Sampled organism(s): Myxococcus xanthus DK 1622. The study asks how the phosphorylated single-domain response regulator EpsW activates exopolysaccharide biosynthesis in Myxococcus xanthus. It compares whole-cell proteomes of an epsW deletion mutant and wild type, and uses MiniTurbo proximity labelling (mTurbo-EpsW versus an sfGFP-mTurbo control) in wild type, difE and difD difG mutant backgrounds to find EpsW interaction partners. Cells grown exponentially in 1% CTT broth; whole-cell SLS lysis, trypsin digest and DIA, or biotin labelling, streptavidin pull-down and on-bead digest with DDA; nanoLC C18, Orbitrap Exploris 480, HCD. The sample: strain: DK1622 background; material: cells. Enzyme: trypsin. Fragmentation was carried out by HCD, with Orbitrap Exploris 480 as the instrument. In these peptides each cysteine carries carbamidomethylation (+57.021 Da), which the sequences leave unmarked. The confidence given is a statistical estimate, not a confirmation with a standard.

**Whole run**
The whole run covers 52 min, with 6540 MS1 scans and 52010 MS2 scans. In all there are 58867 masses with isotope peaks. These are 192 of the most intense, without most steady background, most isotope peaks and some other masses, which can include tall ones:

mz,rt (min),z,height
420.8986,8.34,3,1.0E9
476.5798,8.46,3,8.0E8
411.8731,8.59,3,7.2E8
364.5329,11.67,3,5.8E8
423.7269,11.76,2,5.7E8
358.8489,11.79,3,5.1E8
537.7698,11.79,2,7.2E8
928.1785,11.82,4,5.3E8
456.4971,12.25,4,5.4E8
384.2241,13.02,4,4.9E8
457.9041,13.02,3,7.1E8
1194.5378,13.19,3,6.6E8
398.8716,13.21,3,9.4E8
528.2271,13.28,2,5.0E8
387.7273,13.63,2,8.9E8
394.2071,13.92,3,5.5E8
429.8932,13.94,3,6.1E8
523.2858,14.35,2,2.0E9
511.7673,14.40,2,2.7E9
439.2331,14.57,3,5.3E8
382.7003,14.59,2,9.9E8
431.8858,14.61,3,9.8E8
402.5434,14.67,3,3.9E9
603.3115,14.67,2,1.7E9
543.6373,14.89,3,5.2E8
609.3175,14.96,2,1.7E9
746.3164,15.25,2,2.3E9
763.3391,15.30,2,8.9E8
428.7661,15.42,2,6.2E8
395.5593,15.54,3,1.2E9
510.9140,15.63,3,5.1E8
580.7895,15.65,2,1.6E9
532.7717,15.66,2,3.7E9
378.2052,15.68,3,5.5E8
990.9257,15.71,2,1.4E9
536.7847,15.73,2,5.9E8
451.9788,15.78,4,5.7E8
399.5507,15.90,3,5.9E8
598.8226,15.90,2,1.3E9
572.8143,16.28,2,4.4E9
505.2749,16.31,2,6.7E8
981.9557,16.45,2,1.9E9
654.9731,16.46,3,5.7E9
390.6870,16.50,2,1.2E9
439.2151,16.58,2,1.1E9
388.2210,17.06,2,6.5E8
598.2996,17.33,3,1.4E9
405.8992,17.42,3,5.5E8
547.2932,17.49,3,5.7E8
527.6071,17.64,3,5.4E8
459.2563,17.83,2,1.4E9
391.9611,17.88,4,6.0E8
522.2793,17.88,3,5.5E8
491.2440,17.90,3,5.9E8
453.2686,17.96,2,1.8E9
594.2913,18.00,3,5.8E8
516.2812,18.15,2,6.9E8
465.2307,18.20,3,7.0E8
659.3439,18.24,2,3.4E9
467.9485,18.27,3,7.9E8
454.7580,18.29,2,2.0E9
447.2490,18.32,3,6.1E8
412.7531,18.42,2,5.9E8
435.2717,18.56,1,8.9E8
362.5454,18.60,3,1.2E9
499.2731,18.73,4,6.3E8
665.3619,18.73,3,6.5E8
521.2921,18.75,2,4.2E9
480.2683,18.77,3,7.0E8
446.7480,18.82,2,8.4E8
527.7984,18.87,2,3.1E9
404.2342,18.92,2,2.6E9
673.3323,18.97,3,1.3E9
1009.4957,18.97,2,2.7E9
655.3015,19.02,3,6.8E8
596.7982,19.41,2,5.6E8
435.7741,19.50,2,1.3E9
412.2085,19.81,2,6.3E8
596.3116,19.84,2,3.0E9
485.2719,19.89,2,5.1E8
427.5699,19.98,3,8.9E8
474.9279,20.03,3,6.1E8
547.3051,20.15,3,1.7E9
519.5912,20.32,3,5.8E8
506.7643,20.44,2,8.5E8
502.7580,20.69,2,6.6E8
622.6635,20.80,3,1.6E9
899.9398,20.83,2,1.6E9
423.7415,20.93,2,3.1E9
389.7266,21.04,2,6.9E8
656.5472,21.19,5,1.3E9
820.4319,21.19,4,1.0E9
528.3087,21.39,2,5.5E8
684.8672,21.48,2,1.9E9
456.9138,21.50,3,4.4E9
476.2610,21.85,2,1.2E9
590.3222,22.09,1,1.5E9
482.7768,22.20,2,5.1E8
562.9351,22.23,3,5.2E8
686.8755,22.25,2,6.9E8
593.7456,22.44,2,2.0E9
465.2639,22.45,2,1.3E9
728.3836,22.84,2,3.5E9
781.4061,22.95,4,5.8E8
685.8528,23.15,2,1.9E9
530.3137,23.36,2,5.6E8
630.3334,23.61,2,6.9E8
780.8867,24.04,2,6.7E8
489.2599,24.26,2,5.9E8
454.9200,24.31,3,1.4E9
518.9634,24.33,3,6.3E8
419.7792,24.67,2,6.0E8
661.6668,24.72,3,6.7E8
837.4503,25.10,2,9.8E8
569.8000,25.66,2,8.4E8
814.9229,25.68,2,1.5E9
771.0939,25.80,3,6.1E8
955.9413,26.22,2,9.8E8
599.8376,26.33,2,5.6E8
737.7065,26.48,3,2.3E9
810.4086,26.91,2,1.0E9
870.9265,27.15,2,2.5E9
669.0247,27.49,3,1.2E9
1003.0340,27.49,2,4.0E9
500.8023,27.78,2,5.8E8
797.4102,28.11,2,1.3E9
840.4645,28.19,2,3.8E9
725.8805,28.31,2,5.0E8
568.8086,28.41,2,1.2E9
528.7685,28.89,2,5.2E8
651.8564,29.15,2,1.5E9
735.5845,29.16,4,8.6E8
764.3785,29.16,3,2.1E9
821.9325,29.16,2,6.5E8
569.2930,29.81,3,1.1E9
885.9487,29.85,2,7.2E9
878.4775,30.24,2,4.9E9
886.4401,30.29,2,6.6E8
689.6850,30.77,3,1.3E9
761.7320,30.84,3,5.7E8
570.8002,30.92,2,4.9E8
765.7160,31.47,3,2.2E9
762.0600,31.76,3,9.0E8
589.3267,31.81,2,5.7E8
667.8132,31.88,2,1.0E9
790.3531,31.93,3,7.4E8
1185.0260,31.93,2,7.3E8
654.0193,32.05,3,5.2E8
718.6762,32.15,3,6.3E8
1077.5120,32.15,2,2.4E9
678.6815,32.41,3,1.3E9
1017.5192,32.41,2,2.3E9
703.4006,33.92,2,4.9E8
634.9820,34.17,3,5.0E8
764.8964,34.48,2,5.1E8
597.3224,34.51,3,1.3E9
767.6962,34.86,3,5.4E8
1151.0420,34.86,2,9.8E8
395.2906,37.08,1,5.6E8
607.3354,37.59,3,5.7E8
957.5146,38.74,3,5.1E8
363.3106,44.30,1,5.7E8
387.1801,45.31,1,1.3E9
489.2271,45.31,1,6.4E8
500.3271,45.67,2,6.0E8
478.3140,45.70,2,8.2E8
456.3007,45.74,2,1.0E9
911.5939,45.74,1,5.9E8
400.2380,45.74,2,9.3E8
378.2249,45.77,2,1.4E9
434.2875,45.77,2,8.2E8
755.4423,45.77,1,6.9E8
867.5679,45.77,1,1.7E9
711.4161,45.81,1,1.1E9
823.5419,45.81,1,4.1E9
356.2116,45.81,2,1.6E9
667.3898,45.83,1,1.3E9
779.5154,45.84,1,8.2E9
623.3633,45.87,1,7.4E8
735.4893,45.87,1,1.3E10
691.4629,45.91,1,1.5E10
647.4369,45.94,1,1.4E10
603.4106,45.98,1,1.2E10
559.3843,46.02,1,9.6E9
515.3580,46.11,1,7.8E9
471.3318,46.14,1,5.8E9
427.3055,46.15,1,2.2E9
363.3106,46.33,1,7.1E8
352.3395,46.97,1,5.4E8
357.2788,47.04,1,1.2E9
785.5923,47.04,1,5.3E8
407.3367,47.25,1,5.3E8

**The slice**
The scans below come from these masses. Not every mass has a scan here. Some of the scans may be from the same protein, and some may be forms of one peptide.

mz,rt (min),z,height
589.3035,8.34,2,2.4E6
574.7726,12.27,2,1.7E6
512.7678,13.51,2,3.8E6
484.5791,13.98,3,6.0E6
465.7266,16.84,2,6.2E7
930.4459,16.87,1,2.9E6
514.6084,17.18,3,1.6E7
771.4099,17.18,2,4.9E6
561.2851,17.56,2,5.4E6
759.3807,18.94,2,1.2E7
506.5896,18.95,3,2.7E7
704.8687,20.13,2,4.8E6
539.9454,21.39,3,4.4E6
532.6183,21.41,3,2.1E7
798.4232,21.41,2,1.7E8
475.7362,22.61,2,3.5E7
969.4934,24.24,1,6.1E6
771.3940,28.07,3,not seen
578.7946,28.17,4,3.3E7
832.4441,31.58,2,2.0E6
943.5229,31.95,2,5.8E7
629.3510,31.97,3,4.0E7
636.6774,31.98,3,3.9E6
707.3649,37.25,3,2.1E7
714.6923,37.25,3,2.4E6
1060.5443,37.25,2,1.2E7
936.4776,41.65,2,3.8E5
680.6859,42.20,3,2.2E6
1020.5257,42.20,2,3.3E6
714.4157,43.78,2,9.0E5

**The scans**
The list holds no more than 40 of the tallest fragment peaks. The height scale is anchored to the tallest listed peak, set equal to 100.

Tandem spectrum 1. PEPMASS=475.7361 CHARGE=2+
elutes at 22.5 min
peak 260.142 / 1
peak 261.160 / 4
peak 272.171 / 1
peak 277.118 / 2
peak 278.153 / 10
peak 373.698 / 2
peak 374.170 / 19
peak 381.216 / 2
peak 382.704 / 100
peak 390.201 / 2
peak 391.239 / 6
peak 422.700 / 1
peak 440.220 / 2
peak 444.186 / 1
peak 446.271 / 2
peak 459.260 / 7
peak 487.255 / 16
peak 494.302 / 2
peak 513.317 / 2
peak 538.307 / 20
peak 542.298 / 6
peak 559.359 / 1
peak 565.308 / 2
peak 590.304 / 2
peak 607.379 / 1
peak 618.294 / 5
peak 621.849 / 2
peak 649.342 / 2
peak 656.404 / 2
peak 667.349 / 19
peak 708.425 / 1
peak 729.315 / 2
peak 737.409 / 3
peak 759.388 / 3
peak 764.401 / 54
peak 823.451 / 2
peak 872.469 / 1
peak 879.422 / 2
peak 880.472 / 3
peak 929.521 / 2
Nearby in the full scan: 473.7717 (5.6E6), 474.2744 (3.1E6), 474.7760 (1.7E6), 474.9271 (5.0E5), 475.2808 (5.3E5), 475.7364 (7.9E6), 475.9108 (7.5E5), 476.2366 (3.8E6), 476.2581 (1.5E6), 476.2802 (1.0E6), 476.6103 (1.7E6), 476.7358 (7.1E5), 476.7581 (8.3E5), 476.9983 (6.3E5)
Best hit: ADPEFLMK, probability 99%
Protein: Carbonic anhydrase (MXAN_0617, Q1DEN8)
Peak labels: 278.153 -> y2, 391.239 -> y3, 538.307 -> y4, 667.349 -> y5, 764.401 -> y6, 382.704 -> y6++, 879.422 -> y7, 440.220 -> y7++, 260.142 -> y2-H2O, 649.342 -> y5-H2O, 373.698 -> y6-H2O++, 261.160 -> internal-FL, 277.118 -> internal-EF, 374.170 -> internal-PEF, 390.201 -> internal-EFL, 487.255 -> internal-PEFL, 618.294 -> internal-PEFLM
Probably mixed in: AGDTILFSK [z=2] - 381.216 -> y3, 607.379 -> y5, 708.425 -> y6, 823.451 -> y7, 880.472 -> y8

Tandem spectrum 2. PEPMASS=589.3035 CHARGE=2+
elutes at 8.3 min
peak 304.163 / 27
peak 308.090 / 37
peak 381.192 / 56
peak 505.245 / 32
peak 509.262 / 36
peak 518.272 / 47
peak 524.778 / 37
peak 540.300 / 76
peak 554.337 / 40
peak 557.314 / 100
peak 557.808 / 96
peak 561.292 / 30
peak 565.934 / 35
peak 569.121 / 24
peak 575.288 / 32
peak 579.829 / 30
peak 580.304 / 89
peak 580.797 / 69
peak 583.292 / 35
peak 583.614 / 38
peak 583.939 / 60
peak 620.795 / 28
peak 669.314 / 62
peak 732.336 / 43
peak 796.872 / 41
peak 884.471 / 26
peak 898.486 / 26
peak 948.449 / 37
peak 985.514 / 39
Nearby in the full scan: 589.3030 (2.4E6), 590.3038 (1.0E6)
Best hit: unassigned

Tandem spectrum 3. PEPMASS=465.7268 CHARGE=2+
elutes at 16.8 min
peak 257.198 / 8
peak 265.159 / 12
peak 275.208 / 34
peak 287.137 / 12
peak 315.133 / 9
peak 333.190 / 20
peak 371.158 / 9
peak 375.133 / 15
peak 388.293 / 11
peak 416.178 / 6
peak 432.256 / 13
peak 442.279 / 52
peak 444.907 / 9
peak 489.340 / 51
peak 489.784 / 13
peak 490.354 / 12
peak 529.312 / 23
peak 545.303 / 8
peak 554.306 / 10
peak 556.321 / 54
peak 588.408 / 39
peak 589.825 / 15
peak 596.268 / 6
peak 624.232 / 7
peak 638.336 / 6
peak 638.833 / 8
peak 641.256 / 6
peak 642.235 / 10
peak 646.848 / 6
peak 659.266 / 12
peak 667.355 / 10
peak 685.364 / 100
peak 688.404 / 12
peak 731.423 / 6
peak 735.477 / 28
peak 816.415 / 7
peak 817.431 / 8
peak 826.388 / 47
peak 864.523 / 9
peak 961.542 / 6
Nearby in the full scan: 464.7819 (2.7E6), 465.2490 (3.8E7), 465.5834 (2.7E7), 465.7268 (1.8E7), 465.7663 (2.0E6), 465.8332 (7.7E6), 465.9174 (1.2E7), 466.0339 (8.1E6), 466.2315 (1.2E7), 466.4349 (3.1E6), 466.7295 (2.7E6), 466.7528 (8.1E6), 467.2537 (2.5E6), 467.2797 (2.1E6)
Best hit: NMENPLGR, probability 99%
Protein: Carbonic anhydrase (MXAN_0617, Q1DEN8)
Peak labels: 442.279 -> y4, 556.321 -> y5, 685.364 -> y6, 375.133 -> b3, 667.355 -> y6-H2O
Probably mixed in: TNAENEFVTIKK [z=3] - 275.208 -> y2, 287.137 -> b3, 388.293 -> y3, 416.178 -> b4, 489.340 -> y4, 588.408 -> y5, 659.266 -> b6, 735.477 -> y6, 864.523 -> y7

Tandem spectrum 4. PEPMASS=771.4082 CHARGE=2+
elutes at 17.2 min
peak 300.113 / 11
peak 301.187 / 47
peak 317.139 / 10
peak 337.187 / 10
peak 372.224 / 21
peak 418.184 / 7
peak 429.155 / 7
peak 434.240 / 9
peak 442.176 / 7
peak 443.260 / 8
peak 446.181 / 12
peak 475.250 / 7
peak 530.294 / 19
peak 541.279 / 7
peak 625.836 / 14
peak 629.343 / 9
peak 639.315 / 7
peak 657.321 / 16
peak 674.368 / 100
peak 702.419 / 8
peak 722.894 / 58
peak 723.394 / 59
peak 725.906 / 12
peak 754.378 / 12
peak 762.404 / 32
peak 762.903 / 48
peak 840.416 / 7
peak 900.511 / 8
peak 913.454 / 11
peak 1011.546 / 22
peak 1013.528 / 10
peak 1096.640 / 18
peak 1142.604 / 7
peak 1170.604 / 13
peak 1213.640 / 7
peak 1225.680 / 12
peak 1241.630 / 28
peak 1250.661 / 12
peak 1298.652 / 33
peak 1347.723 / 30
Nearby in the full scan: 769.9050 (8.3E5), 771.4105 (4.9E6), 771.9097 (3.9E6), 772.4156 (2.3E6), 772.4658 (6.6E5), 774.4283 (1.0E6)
Best hit: CREPVATVVSAAGPK, probability 99%
Protein: Carbonic anhydrase (MXAN_0617, Q1DEN8)
Peak labels: 301.187 -> y3, 372.224 -> y4, 443.260 -> y5, 530.294 -> y6, 900.511 -> y10, 1096.640 -> y12, 1225.680 -> y13, 317.139 -> b2, 446.181 -> b3, 913.454 -> b8, 1170.604 -> b11, 1241.630 -> b12, 1298.652 -> b13, 300.113 -> b2-NH3, 429.155 -> b3-NH3, 541.279 -> b10-H2O++, 418.184 -> a3, 1142.604 -> a11, 1213.640 -> a12, 762.404 -> parent-H2O++, 762.903 -> parent-NH3++

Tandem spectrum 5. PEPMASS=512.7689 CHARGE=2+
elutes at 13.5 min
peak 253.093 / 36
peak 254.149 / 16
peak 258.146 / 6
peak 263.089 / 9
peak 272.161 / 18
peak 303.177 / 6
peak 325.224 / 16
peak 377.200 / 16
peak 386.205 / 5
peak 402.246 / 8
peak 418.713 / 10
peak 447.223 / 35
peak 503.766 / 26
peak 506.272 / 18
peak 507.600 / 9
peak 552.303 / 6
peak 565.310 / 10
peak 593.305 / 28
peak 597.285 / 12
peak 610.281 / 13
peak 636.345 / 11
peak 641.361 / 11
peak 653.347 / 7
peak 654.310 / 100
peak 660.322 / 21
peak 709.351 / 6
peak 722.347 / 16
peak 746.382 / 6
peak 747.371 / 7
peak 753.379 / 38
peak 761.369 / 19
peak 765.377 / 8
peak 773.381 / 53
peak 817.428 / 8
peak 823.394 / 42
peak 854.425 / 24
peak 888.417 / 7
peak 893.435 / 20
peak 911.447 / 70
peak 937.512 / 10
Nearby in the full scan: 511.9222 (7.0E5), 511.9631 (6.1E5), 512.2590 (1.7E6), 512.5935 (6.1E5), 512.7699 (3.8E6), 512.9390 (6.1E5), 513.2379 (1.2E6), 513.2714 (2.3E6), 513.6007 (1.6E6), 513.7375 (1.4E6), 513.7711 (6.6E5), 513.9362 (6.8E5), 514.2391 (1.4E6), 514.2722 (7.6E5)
Best hit: IGTVGGYTEK, probability 99%
Protein: Chaperone protein DnaK (MXAN_2747, Q1D8Q9)
Peak labels: 377.200 -> y3, 597.285 -> y5, 654.310 -> y6, 753.379 -> y7, 854.425 -> y8, 911.447 -> y9, 272.161 -> b3, 258.146 -> y2-H2O, 418.713 -> y8-H2O++, 893.435 -> y9-H2O, 447.223 -> y9-H2O++, 254.149 -> b3-H2O, 503.766 -> parent-H2O++

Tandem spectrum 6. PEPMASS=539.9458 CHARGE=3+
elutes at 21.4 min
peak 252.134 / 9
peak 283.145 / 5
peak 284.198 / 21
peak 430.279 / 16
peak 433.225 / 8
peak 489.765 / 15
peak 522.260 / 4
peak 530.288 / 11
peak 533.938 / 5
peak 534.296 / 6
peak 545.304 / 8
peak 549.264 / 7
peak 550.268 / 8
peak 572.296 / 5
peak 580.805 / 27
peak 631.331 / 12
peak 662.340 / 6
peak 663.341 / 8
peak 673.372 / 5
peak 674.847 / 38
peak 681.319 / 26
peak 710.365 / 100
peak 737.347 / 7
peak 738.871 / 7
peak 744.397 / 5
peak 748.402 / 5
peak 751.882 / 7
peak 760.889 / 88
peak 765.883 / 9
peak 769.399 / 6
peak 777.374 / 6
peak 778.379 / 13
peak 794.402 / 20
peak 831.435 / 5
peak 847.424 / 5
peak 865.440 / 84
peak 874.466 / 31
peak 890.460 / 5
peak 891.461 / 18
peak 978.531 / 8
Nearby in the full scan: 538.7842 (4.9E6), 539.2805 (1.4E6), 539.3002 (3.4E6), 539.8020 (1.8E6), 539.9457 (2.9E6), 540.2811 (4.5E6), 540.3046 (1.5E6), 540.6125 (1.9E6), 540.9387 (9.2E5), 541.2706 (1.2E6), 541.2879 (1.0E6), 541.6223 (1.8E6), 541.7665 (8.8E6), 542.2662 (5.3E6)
Best hit: unknown

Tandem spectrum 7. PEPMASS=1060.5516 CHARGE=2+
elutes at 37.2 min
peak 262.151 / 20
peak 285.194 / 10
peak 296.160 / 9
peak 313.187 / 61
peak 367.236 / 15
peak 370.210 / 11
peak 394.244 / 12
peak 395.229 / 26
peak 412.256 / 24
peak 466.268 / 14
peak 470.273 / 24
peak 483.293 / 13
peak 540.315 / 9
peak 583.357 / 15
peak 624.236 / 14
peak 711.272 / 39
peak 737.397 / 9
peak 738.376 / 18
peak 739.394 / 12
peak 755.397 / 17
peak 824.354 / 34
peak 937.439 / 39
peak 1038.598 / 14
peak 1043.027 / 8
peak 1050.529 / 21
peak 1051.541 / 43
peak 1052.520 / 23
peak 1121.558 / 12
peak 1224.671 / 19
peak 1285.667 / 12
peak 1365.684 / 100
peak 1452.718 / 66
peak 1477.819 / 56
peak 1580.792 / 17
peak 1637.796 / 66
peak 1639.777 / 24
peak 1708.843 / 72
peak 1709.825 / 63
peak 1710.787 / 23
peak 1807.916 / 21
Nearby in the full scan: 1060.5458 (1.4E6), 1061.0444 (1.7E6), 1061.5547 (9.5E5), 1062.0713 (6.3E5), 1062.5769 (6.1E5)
Best hit: QALVAGQSPFAIILSCSDSR, probability 90%
Protein: Carbonic anhydrase (MXAN_0617, Q1DEN8)
Peak labels: 262.151 -> y2, 624.236 -> y5, 711.272 -> y6, 824.354 -> y7, 937.439 -> y8, 1050.529 -> y9, 1121.558 -> y10, 1365.684 -> y12, 1452.718 -> y13, 1580.792 -> y14, 1637.796 -> y15, 1708.843 -> y16, 1807.916 -> y17, 313.187 -> b3, 412.256 -> b4, 483.293 -> b5, 540.315 -> b6, 755.397 -> b8, 296.160 -> b3-NH3, 394.244 -> b4-H2O, 395.229 -> b4-NH3, 466.268 -> b5-NH3, 737.397 -> b8-H2O, 738.376 -> b8-NH3, 285.194 -> a3, 1051.541 -> parent-H2O++
Probably mixed in: SVSLEQPGVWGGLIDLPPTR [z=2] - 470.273 -> y4, 583.357 -> y5, 1038.598 -> y10, 1224.671 -> y11, 1477.819 -> y14

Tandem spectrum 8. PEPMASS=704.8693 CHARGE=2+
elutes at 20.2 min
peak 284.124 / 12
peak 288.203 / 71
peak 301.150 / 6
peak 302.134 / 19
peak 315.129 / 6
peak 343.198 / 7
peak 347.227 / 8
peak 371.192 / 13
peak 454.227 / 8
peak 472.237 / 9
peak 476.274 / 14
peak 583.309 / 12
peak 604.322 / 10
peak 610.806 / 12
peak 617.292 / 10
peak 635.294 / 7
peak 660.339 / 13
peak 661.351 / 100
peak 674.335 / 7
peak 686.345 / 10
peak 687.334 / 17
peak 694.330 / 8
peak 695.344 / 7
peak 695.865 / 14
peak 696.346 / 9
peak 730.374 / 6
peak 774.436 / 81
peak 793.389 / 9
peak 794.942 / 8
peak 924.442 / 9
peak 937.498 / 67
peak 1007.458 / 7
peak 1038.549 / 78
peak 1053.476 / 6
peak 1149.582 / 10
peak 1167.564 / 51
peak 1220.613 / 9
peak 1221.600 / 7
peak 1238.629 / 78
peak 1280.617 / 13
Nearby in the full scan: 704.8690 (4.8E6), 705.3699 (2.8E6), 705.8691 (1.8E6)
Best hit: AVAETYLGQEVTK, probability 99%
Protein: Chaperone protein DnaK (MXAN_2747, Q1D8Q9)
Peak labels: 347.227 -> y3, 476.274 -> y4, 604.322 -> y5, 661.351 -> y6, 774.436 -> y7, 937.498 -> y8, 1038.549 -> y9, 1238.629 -> y11, 371.192 -> b4, 472.237 -> b5, 635.294 -> b6, 1149.582 -> y10-H2O, 1220.613 -> y11-H2O, 1221.600 -> y11-NH3, 610.806 -> y11-H2O++, 660.339 -> y12-H2O++, 454.227 -> b5-H2O, 617.292 -> b6-H2O, 730.374 -> b7-H2O, 343.198 -> a4, 695.865 -> parent-H2O++, 696.346 -> parent-NH3++, 284.124 -> internal-AET-H2O, 302.134 -> internal-AET, 315.129 -> internal-GQE

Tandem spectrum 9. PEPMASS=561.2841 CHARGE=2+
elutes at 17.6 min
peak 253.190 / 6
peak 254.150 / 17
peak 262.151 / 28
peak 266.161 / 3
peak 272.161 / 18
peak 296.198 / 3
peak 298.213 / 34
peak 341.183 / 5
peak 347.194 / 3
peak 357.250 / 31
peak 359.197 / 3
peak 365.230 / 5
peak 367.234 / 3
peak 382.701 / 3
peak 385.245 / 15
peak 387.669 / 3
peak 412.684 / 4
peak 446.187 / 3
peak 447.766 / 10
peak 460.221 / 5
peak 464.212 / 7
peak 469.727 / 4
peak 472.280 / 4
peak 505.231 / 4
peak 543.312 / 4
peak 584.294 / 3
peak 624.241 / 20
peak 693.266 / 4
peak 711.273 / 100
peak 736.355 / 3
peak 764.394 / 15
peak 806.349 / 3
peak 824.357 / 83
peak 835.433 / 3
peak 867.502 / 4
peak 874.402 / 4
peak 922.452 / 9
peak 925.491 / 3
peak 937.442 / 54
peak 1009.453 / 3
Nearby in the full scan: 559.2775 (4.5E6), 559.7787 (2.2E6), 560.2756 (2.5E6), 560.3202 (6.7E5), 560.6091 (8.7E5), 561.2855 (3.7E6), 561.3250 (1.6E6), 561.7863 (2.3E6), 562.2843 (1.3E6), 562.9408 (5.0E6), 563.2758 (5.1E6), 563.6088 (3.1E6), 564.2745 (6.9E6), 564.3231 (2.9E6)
Relative to scan 7, the neutral mass is about 998.53 Da lighter. The peaks in common include scan 7's y2, y5, y6, y7 and y8.
Best hit: AIILSCSDSR, probability 99%
Protein: Carbonic anhydrase (MXAN_0617, Q1DEN8)
Peak labels: 262.151 -> y2, 464.212 -> y4, 624.241 -> y5, 711.273 -> y6, 824.357 -> y7, 412.684 -> y7++, 937.442 -> y8, 298.213 -> b3, 693.266 -> y6-H2O, 806.349 -> y7-H2O, 460.221 -> y8-H2O++

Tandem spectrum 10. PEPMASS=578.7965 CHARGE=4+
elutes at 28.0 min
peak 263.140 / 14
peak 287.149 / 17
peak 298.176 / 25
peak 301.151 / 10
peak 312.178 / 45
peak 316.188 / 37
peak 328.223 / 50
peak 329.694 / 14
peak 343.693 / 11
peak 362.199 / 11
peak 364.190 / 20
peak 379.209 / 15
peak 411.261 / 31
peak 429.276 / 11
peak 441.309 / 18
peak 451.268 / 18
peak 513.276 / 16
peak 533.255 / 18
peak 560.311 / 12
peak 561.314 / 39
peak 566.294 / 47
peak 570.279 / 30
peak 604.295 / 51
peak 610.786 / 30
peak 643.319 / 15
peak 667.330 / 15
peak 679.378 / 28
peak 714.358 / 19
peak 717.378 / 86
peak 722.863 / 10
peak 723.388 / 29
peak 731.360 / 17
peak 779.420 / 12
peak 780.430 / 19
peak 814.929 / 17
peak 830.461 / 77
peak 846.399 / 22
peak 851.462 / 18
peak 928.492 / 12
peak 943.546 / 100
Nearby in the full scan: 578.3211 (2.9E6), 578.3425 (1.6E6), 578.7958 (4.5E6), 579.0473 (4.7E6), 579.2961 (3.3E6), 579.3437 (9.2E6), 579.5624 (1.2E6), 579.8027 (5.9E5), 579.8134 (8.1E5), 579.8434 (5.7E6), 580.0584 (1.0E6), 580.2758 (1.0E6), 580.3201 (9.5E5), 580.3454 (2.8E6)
Best hit: LAVVMGHSHCGAIQATLDYLR, probability 90%
Protein: Carbonic anhydrase (MXAN_0617, Q1DEN8)
Peak labels: 451.268 -> y3, 566.294 -> y4, 679.378 -> y5, 780.430 -> y6, 851.462 -> y7, 610.786 -> b12++, 667.330 -> b13++, 731.360 -> b14++
Probably mixed in: TLLLLASDSPK [z=2] - 328.223 -> b3, 441.309 -> b4, 533.255 -> y5, 604.295 -> y6, 717.378 -> y7, 830.461 -> y8, 943.546 -> y9

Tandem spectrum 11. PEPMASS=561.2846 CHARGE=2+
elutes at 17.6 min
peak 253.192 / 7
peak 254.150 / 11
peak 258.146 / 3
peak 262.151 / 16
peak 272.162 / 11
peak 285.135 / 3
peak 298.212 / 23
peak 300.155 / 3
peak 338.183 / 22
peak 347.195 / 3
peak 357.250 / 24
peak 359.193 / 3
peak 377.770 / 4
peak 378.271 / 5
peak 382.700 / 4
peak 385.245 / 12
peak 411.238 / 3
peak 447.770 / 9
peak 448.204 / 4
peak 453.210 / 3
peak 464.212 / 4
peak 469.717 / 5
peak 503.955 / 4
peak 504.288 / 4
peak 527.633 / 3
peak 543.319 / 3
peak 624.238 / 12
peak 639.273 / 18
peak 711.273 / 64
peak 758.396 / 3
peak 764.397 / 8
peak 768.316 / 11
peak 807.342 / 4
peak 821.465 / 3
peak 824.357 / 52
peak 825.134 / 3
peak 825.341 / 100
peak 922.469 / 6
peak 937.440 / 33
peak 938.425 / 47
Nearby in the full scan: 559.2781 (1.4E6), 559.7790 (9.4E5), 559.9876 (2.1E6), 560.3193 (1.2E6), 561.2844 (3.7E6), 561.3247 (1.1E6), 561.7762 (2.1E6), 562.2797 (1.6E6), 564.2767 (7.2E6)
Same precursor as scan 9 and at about the same time. Shared peaks include scan 9's b3, y2, y4, y5, y6, y7 and y8.
Best hit: AIILSCSDSR, probability 99%
Protein: Carbonic anhydrase (MXAN_0617, Q1DEN8)
Peak labels: 262.151 -> y2, 464.212 -> y4, 624.238 -> y5, 711.273 -> y6, 824.357 -> y7, 937.440 -> y8, 298.212 -> b3

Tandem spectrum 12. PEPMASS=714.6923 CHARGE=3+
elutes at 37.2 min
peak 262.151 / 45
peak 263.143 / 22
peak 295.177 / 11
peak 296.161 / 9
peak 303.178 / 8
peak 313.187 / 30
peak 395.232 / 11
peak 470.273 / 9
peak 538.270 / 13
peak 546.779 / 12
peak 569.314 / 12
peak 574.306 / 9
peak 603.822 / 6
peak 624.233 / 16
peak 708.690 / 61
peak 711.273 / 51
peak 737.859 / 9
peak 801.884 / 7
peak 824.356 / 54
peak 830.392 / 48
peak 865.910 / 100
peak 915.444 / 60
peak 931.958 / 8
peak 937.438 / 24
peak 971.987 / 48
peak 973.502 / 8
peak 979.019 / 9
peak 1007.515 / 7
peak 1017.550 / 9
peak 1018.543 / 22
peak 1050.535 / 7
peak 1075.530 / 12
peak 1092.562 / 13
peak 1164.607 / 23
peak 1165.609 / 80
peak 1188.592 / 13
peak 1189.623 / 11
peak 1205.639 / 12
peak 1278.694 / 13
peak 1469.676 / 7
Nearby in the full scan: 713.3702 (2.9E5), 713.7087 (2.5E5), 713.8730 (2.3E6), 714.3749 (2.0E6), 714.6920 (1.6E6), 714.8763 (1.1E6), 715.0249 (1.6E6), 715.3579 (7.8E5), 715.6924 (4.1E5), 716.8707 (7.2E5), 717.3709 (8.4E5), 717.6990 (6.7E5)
Best hit: unknown

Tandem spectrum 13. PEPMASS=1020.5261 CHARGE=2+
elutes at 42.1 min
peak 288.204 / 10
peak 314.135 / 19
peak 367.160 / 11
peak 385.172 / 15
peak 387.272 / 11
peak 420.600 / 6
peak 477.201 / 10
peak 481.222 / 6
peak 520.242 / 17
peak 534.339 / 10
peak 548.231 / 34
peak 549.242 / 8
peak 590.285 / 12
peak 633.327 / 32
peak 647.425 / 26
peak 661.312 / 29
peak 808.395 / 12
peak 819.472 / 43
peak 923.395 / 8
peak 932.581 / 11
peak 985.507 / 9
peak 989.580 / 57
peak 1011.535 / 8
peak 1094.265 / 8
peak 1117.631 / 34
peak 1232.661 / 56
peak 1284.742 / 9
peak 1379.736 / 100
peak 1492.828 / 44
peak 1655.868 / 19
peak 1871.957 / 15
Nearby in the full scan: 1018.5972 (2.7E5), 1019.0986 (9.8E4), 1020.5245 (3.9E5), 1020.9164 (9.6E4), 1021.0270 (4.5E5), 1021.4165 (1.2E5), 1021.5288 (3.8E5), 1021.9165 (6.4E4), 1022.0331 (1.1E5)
Best hit: APSEYIFDQGLGDLFVIR, probability 99%
Protein: Carbonic anhydrase (MXAN_0617, Q1DEN8)
Peak labels: 288.204 -> y2, 387.272 -> y3, 534.339 -> y4, 647.425 -> y5, 819.472 -> y7, 989.580 -> y9, 1117.631 -> y10, 1232.661 -> y11, 1379.736 -> y12, 1492.828 -> y13, 1655.868 -> y14, 1871.957 -> y16, 385.172 -> b4, 548.231 -> b5, 661.312 -> b6, 808.395 -> b7, 367.160 -> b4-H2O, 520.242 -> a5, 633.327 -> a6, 1011.535 -> parent-H2O++, 314.135 -> internal-PSE, 477.201 -> internal-PSEY, 590.285 -> internal-PSEYI

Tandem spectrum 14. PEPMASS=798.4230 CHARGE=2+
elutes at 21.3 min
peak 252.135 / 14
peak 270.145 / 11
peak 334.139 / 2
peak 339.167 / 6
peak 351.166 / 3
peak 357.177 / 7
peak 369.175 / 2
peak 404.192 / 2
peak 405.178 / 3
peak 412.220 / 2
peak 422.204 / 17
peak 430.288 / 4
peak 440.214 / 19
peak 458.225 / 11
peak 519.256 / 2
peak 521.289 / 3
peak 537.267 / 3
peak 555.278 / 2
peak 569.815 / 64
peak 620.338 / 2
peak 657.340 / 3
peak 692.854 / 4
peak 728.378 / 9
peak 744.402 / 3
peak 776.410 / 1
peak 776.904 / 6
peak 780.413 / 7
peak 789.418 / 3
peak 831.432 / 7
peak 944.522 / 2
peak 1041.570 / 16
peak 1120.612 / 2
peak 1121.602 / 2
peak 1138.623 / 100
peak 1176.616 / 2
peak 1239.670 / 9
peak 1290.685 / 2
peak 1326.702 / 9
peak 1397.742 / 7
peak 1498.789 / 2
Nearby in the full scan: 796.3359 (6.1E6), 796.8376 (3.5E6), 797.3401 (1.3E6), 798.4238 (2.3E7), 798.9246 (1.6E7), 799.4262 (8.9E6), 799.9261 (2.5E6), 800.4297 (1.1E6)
Best hit: PTASTPPISAQDALAR, probability 99%
Protein: Carbonic anhydrase (MXAN_0617, Q1DEN8)
Peak labels: 744.402 -> y7, 831.432 -> y8, 944.522 -> y9, 1041.570 -> y10, 521.289 -> y10++, 1138.623 -> y11, 569.815 -> y11++, 1239.670 -> y12, 620.338 -> y12++, 1326.702 -> y13, 1397.742 -> y14, 1498.789 -> y15, 270.145 -> b3, 357.177 -> b4, 458.225 -> b5, 555.278 -> b6, 1120.612 -> y11-H2O, 1121.602 -> y11-NH3, 252.135 -> b3-H2O, 339.167 -> b4-H2O, 440.214 -> b5-H2O, 537.267 -> b6-H2O, 789.418 -> parent-H2O++

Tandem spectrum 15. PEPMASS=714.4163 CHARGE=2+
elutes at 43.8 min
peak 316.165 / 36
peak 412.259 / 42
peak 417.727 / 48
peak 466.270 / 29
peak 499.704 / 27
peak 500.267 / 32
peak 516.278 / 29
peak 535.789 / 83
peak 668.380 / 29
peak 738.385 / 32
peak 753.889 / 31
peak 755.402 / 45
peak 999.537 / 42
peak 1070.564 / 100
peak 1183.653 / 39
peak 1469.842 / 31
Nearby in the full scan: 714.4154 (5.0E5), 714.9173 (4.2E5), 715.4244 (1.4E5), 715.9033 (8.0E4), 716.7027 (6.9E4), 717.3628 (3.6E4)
Best hit: QALVAGQSPFAIIL, probability 90%
Protein: Carbonic anhydrase (MXAN_0617, Q1DEN8)
Peak labels: 412.259 -> b4, 668.380 -> b7, 755.402 -> b8, 999.537 -> b10, 1070.564 -> b11, 1183.653 -> b12, 466.270 -> b5-NH3, 738.385 -> b8-NH3, 316.165 -> internal-PFA

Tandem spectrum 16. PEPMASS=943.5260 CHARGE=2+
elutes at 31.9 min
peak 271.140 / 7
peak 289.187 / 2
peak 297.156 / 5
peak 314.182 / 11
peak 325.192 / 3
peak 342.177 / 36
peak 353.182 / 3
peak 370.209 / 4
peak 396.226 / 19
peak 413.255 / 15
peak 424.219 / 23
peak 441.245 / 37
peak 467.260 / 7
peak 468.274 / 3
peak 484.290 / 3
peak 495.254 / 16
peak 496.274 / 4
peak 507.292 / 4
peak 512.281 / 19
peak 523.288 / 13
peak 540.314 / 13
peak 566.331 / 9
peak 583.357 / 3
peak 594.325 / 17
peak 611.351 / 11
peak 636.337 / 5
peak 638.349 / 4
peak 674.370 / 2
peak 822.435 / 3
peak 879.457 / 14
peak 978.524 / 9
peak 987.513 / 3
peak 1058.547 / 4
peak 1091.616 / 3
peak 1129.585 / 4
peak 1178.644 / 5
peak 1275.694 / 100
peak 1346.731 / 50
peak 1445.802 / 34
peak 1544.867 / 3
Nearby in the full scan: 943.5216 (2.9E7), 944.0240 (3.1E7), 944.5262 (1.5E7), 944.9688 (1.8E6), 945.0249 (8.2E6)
Best hit: VAGNVVAPSLVGSVEFAAAK, probability 99%
Protein: Carbonic anhydrase (MXAN_0617, Q1DEN8)
Peak labels: 289.187 -> y3, 507.292 -> y5, 636.337 -> y6, 822.435 -> y8, 879.457 -> y9, 978.524 -> y10, 1091.616 -> y11, 1178.644 -> y12, 1275.694 -> y13, 638.349 -> y13++, 1346.731 -> y14, 1445.802 -> y15, 1544.867 -> y16, 342.177 -> b4, 441.245 -> b5, 540.314 -> b6, 611.351 -> b7, 424.219 -> b5-NH3, 523.288 -> b6-NH3, 594.325 -> b7-NH3, 314.182 -> a4, 583.357 -> a7, 271.140 -> internal-GNV, 370.209 -> internal-GNVV

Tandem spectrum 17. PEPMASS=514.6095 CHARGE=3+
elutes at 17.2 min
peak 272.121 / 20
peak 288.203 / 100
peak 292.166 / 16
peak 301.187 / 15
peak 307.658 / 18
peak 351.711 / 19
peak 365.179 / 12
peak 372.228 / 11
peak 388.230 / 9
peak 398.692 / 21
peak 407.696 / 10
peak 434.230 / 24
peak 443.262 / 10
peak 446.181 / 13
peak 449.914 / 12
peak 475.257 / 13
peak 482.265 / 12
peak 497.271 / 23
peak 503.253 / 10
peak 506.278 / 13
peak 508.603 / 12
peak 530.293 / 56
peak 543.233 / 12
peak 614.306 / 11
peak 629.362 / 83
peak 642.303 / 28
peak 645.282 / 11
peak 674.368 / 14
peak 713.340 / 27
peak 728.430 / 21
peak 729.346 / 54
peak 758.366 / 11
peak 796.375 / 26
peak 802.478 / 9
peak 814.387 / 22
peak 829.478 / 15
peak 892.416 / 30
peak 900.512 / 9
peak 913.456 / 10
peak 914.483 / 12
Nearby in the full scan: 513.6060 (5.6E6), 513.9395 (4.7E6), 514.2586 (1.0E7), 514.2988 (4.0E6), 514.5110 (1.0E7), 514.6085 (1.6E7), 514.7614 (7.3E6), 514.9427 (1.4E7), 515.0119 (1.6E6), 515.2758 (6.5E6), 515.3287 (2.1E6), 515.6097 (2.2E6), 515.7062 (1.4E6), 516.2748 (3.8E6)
The same neutral mass as scan 4, in a different charge state and at about the same time. Recurring here: scan 4's b3, b8, y3, y4, y5, y6 and y10.
Best hit: CREPVATVVSAAGPK, probability 99%
Protein: Carbonic anhydrase (MXAN_0617, Q1DEN8)
Peak labels: 301.187 -> y3, 372.228 -> y4, 443.262 -> y5, 530.293 -> y6, 629.362 -> y7, 728.430 -> y8, 829.478 -> y9, 900.512 -> y10, 446.181 -> b3, 543.233 -> b4, 272.121 -> b4++, 642.303 -> b5, 713.340 -> b6, 814.387 -> b7, 407.696 -> b7++, 913.456 -> b8, 796.375 -> b7-H2O, 398.692 -> b7-H2O++, 614.306 -> a5, 508.603 -> parent-H2O+++

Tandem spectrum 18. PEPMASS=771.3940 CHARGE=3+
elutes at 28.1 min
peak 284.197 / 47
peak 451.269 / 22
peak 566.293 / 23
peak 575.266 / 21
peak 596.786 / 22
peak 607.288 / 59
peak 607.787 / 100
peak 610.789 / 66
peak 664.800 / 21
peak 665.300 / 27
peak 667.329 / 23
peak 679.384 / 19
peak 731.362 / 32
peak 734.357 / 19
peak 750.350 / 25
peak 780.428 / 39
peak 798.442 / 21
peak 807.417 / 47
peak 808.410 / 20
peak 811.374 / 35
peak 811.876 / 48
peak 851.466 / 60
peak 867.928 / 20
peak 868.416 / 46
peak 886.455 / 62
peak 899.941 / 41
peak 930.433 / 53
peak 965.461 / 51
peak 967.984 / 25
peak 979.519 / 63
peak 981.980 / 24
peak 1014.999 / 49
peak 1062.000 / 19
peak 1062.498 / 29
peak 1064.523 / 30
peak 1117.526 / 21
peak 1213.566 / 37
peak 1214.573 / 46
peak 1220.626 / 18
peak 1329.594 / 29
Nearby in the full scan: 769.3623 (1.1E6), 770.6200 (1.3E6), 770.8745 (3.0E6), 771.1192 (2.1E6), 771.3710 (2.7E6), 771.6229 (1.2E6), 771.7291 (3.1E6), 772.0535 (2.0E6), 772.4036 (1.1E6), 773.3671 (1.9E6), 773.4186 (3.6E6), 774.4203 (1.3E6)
The same neutral mass as scan 10, in a different charge state and at about the same time. The peaks in common include scan 10's b12++, b13++, b14++, y3, y4, y5, y6 and y7.
Best hit: LAVVMGHSHCGAIQATLDYLR, probability 99%
Protein: Carbonic anhydrase (MXAN_0617, Q1DEN8)
Peak labels: 451.269 -> y3, 566.293 -> y4, 679.384 -> y5, 780.428 -> y6, 851.466 -> y7, 979.519 -> y8, 899.941 -> y16++, 965.461 -> y17++, 1014.999 -> y18++, 1064.523 -> y19++, 284.197 -> b3, 575.266 -> b11++, 610.789 -> b12++, 667.329 -> b13++, 731.362 -> b14++, 808.410 -> b16-H2O++

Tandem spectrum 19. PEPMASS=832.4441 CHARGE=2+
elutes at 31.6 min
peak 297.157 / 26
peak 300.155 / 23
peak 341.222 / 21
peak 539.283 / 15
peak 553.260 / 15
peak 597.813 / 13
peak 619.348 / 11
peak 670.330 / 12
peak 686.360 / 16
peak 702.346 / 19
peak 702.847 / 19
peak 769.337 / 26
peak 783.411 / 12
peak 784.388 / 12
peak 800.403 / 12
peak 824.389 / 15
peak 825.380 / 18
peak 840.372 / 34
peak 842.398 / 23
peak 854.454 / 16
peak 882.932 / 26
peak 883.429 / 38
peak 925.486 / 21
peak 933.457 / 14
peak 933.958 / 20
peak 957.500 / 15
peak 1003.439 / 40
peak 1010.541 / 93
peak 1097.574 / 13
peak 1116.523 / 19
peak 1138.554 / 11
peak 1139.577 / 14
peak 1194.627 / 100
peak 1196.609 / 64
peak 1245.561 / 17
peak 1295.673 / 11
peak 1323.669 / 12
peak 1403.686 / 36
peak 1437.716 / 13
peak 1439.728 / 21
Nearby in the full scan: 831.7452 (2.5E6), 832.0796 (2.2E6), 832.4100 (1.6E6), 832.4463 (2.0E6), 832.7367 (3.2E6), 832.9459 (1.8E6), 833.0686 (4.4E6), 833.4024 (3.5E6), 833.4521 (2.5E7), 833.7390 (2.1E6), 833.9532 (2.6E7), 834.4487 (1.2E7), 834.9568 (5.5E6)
Best hit: ILNEPTAAALAYGFGR, probability 70%; IINEPTAAALAYGFGR, probability 30%
Leucine and isoleucine cannot be told apart here.
Protein: Chaperone protein DnaK (MXAN_2747, Q1D8Q9)
Peak labels under the best match: 670.330 -> y6, 783.411 -> y7, 854.454 -> y8, 925.486 -> y9, 1097.574 -> y11, 1194.627 -> y12, 597.813 -> y12++, 1323.669 -> y13, 1437.716 -> y14, 341.222 -> b3
Probably mixed in: EVNTGNNLPAQIELYATDGDAYK [z=3] - 553.260 -> y5, 769.337 -> y7, 840.372 -> y8, 842.398 -> b8, 1003.439 -> y9, 1116.523 -> y10, 1138.554 -> b11, 1245.561 -> y11

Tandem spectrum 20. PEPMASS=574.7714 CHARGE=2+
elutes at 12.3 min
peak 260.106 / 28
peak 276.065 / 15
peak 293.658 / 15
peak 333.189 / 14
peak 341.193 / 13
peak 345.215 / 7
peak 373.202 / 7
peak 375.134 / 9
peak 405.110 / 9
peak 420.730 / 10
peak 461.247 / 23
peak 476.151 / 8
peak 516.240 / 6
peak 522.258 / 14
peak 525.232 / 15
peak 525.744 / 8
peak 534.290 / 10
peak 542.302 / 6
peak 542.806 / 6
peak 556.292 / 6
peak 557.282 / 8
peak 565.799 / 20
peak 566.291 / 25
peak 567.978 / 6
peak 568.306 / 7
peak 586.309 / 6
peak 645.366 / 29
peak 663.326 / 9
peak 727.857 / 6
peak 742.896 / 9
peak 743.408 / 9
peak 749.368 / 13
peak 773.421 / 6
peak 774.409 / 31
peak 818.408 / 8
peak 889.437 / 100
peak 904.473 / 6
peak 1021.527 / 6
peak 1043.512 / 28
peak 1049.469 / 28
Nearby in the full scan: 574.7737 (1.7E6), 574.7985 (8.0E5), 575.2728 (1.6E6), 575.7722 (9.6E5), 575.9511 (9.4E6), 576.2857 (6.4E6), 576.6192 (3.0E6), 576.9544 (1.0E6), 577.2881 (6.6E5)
Best hit: VCDEALQSAR, probability 99%
Protein: Chaperone protein DnaK (MXAN_2747, Q1D8Q9)
Peak labels: 333.189 -> y3, 461.247 -> y4, 645.366 -> y6, 774.409 -> y7, 889.437 -> y8, 1049.469 -> y9, 525.232 -> y9++, 260.106 -> b2, 375.134 -> b3, 276.065 -> internal-CD, 405.110 -> internal-CDE

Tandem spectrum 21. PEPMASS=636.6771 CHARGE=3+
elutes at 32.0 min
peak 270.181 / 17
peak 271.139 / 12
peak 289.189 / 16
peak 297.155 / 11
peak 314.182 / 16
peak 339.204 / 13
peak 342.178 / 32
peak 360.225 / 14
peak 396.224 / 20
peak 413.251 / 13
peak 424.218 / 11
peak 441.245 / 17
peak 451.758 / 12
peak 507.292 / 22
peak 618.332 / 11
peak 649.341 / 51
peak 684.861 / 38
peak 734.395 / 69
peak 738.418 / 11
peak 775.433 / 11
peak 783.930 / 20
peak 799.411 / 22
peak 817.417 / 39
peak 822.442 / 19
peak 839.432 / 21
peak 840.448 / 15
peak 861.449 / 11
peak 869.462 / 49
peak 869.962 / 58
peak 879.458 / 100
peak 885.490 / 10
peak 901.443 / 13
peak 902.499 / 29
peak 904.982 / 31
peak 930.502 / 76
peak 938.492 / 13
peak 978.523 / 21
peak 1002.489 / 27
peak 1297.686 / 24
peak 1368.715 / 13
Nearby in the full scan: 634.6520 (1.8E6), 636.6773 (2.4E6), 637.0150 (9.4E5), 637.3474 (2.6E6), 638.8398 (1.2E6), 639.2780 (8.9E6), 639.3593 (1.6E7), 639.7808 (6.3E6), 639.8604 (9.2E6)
Best hit: unassigned

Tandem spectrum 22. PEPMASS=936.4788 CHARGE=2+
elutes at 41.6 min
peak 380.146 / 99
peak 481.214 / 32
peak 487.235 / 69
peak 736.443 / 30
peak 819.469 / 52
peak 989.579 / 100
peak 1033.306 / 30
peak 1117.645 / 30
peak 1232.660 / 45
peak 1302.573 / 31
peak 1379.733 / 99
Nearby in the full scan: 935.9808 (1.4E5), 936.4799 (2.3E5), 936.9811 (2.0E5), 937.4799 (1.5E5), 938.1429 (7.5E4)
Compared with scan 13, the neutral mass is about 168.09 Da lighter. Recurring here: scan 13's y7, y9, y10, y11 and y12. Shifted by that mass: that scan's b5 to 380.146 (b3 here).
Best hit: SEYIFDQGLGDLFVIR, probability 90%
Protein: Carbonic anhydrase (MXAN_0617, Q1DEN8)
Peak labels: 819.469 -> y7, 989.579 -> y9, 1117.645 -> y10, 1232.660 -> y11, 1379.733 -> y12, 380.146 -> b3

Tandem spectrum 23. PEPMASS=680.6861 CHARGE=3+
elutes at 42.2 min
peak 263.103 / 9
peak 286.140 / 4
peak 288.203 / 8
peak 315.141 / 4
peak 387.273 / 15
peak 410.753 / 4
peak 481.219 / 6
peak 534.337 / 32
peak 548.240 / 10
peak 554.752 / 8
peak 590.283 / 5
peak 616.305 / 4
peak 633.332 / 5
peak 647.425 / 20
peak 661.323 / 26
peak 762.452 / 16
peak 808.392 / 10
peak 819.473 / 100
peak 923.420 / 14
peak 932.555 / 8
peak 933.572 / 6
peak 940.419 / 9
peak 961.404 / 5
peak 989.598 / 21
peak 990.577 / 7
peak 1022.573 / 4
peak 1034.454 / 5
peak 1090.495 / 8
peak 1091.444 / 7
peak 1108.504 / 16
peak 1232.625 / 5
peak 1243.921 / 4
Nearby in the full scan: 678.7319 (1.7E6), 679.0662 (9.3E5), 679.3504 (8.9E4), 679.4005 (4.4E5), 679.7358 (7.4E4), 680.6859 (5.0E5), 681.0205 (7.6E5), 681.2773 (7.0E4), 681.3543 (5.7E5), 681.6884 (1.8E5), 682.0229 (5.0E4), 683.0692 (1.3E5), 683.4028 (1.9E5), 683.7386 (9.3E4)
Same neutral mass as scan 13, at another charge and at about the same time. Recurring here: scan 13's b5, b6, b7, y2, y3, y4, y5 and y7.
Best hit: APSEYIFDQGLGDLFVIR, probability 99%
Protein: Carbonic anhydrase (MXAN_0617, Q1DEN8)
Peak labels: 288.203 -> y2, 387.273 -> y3, 534.337 -> y4, 647.425 -> y5, 762.452 -> y6, 819.473 -> y7, 932.555 -> y8, 548.240 -> b5, 661.323 -> b6, 808.392 -> b7, 923.420 -> b8, 1108.504 -> b10, 1034.454 -> b9-NH3, 1090.495 -> b10-H2O, 263.103 -> internal-FD, 286.140 -> internal-LGD, 590.283 -> internal-PSEYI

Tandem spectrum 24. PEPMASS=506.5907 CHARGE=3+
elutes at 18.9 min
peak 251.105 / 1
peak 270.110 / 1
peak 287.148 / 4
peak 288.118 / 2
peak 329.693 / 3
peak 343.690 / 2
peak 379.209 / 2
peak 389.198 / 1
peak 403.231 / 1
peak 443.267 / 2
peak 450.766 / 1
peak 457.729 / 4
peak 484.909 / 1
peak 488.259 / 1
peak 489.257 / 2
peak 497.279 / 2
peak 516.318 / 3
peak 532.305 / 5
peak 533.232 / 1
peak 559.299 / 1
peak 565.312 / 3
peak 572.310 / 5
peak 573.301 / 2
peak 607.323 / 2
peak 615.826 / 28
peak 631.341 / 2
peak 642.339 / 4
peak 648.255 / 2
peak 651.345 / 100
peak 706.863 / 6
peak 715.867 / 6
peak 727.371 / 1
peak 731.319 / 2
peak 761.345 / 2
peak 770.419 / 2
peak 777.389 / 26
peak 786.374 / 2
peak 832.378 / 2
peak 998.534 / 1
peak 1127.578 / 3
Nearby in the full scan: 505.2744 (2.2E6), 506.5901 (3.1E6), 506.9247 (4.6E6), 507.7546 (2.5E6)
Best hit: SEASENIRDIVER, probability 99%
Protein: Carbonic anhydrase (MXAN_0617, Q1DEN8)
Peak labels: 403.231 -> y3, 516.318 -> y4, 631.341 -> y5, 450.766 -> y7++, 572.310 -> y9++, 615.826 -> y10++, 651.345 -> y11++, 715.867 -> y12++, 288.118 -> b3, 731.319 -> b7, 770.419 -> y6-NH3, 642.339 -> y11-H2O++, 706.863 -> y12-H2O++, 270.110 -> b3-H2O
Probably mixed in: HGAHLGIALDGDADR [z=3] - 533.232 -> y5, 648.255 -> y6, 761.345 -> y7, 832.378 -> y8

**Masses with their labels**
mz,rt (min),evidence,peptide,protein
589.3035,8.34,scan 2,unlabelled,-
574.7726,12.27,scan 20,VCDEALQSAR,Chaperone protein DnaK (Q1D8Q9)
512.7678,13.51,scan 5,IGTVGGYTEK,Chaperone protein DnaK (Q1D8Q9)
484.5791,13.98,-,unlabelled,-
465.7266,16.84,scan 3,NMENPLGR,Carbonic anhydrase (Q1DEN8)
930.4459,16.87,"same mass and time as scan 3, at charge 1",NMENPLGR,Carbonic anhydrase (Q1DEN8)
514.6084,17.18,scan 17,CREPVATVVSAAGPK,Carbonic anhydrase (Q1DEN8)
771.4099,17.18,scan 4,CREPVATVVSAAGPK,Carbonic anhydrase (Q1DEN8)
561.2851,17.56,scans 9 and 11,AIILSCSDSR,Carbonic anhydrase (Q1DEN8)
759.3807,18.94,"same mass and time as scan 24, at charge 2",SEASENIRDIVER,Carbonic anhydrase (Q1DEN8)
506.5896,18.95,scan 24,SEASENIRDIVER,Carbonic anhydrase (Q1DEN8)
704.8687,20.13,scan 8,AVAETYLGQEVTK,Chaperone protein DnaK (Q1D8Q9)
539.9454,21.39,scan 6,unlabelled,-
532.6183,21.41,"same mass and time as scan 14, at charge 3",PTASTPPISAQDALAR,Carbonic anhydrase (Q1DEN8)
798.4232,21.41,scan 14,PTASTPPISAQDALAR,Carbonic anhydrase (Q1DEN8)
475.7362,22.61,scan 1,ADPEFLMK,Carbonic anhydrase (Q1DEN8)
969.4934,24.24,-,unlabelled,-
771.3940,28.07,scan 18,LAVVMGHSHCGAIQATLDYLR,Carbonic anhydrase (Q1DEN8)
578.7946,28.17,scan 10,LAVVMGHSHCGAIQATLDYLR,Carbonic anhydrase (Q1DEN8)
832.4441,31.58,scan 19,ILNEPTAAALAYGFGR (I or L uncertain),Chaperone protein DnaK (Q1D8Q9)
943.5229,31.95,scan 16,VAGNVVAPSLVGSVEFAAAK,Carbonic anhydrase (Q1DEN8)
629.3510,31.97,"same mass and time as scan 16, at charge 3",VAGNVVAPSLVGSVEFAAAK,Carbonic anhydrase (Q1DEN8)
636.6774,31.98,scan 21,unlabelled,-
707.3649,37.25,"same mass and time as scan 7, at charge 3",QALVAGQSPFAIILSCSDSR,Carbonic anhydrase (Q1DEN8)
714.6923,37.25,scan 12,unlabelled,-
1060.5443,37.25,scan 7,QALVAGQSPFAIILSCSDSR,Carbonic anhydrase (Q1DEN8)
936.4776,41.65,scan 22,SEYIFDQGLGDLFVIR,Carbonic anhydrase (Q1DEN8)
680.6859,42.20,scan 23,APSEYIFDQGLGDLFVIR,Carbonic anhydrase (Q1DEN8)
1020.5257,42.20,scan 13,APSEYIFDQGLGDLFVIR,Carbonic anhydrase (Q1DEN8)
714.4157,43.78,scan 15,QALVAGQSPFAIIL,Carbonic anhydrase (Q1DEN8)

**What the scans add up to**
- Scans 1, 3, 4, 7, 9, 10, 11, 13, 14, 15, 16, 17, 18, 22, 23 and 24: 12 peptides of Carbonic anhydrase (MXAN_0617, Q1DEN8). These scans cover residues 2-17, 31-38, 42-99, 104-124 and 128-163 of its 213 residues.
- Scans 5, 8, 19 and 20: 4 peptides of Chaperone protein DnaK (MXAN_2747, Q1D8Q9). These scans cover residues 127-139, 170-185, 317-326 and 399-408 of its 535 residues.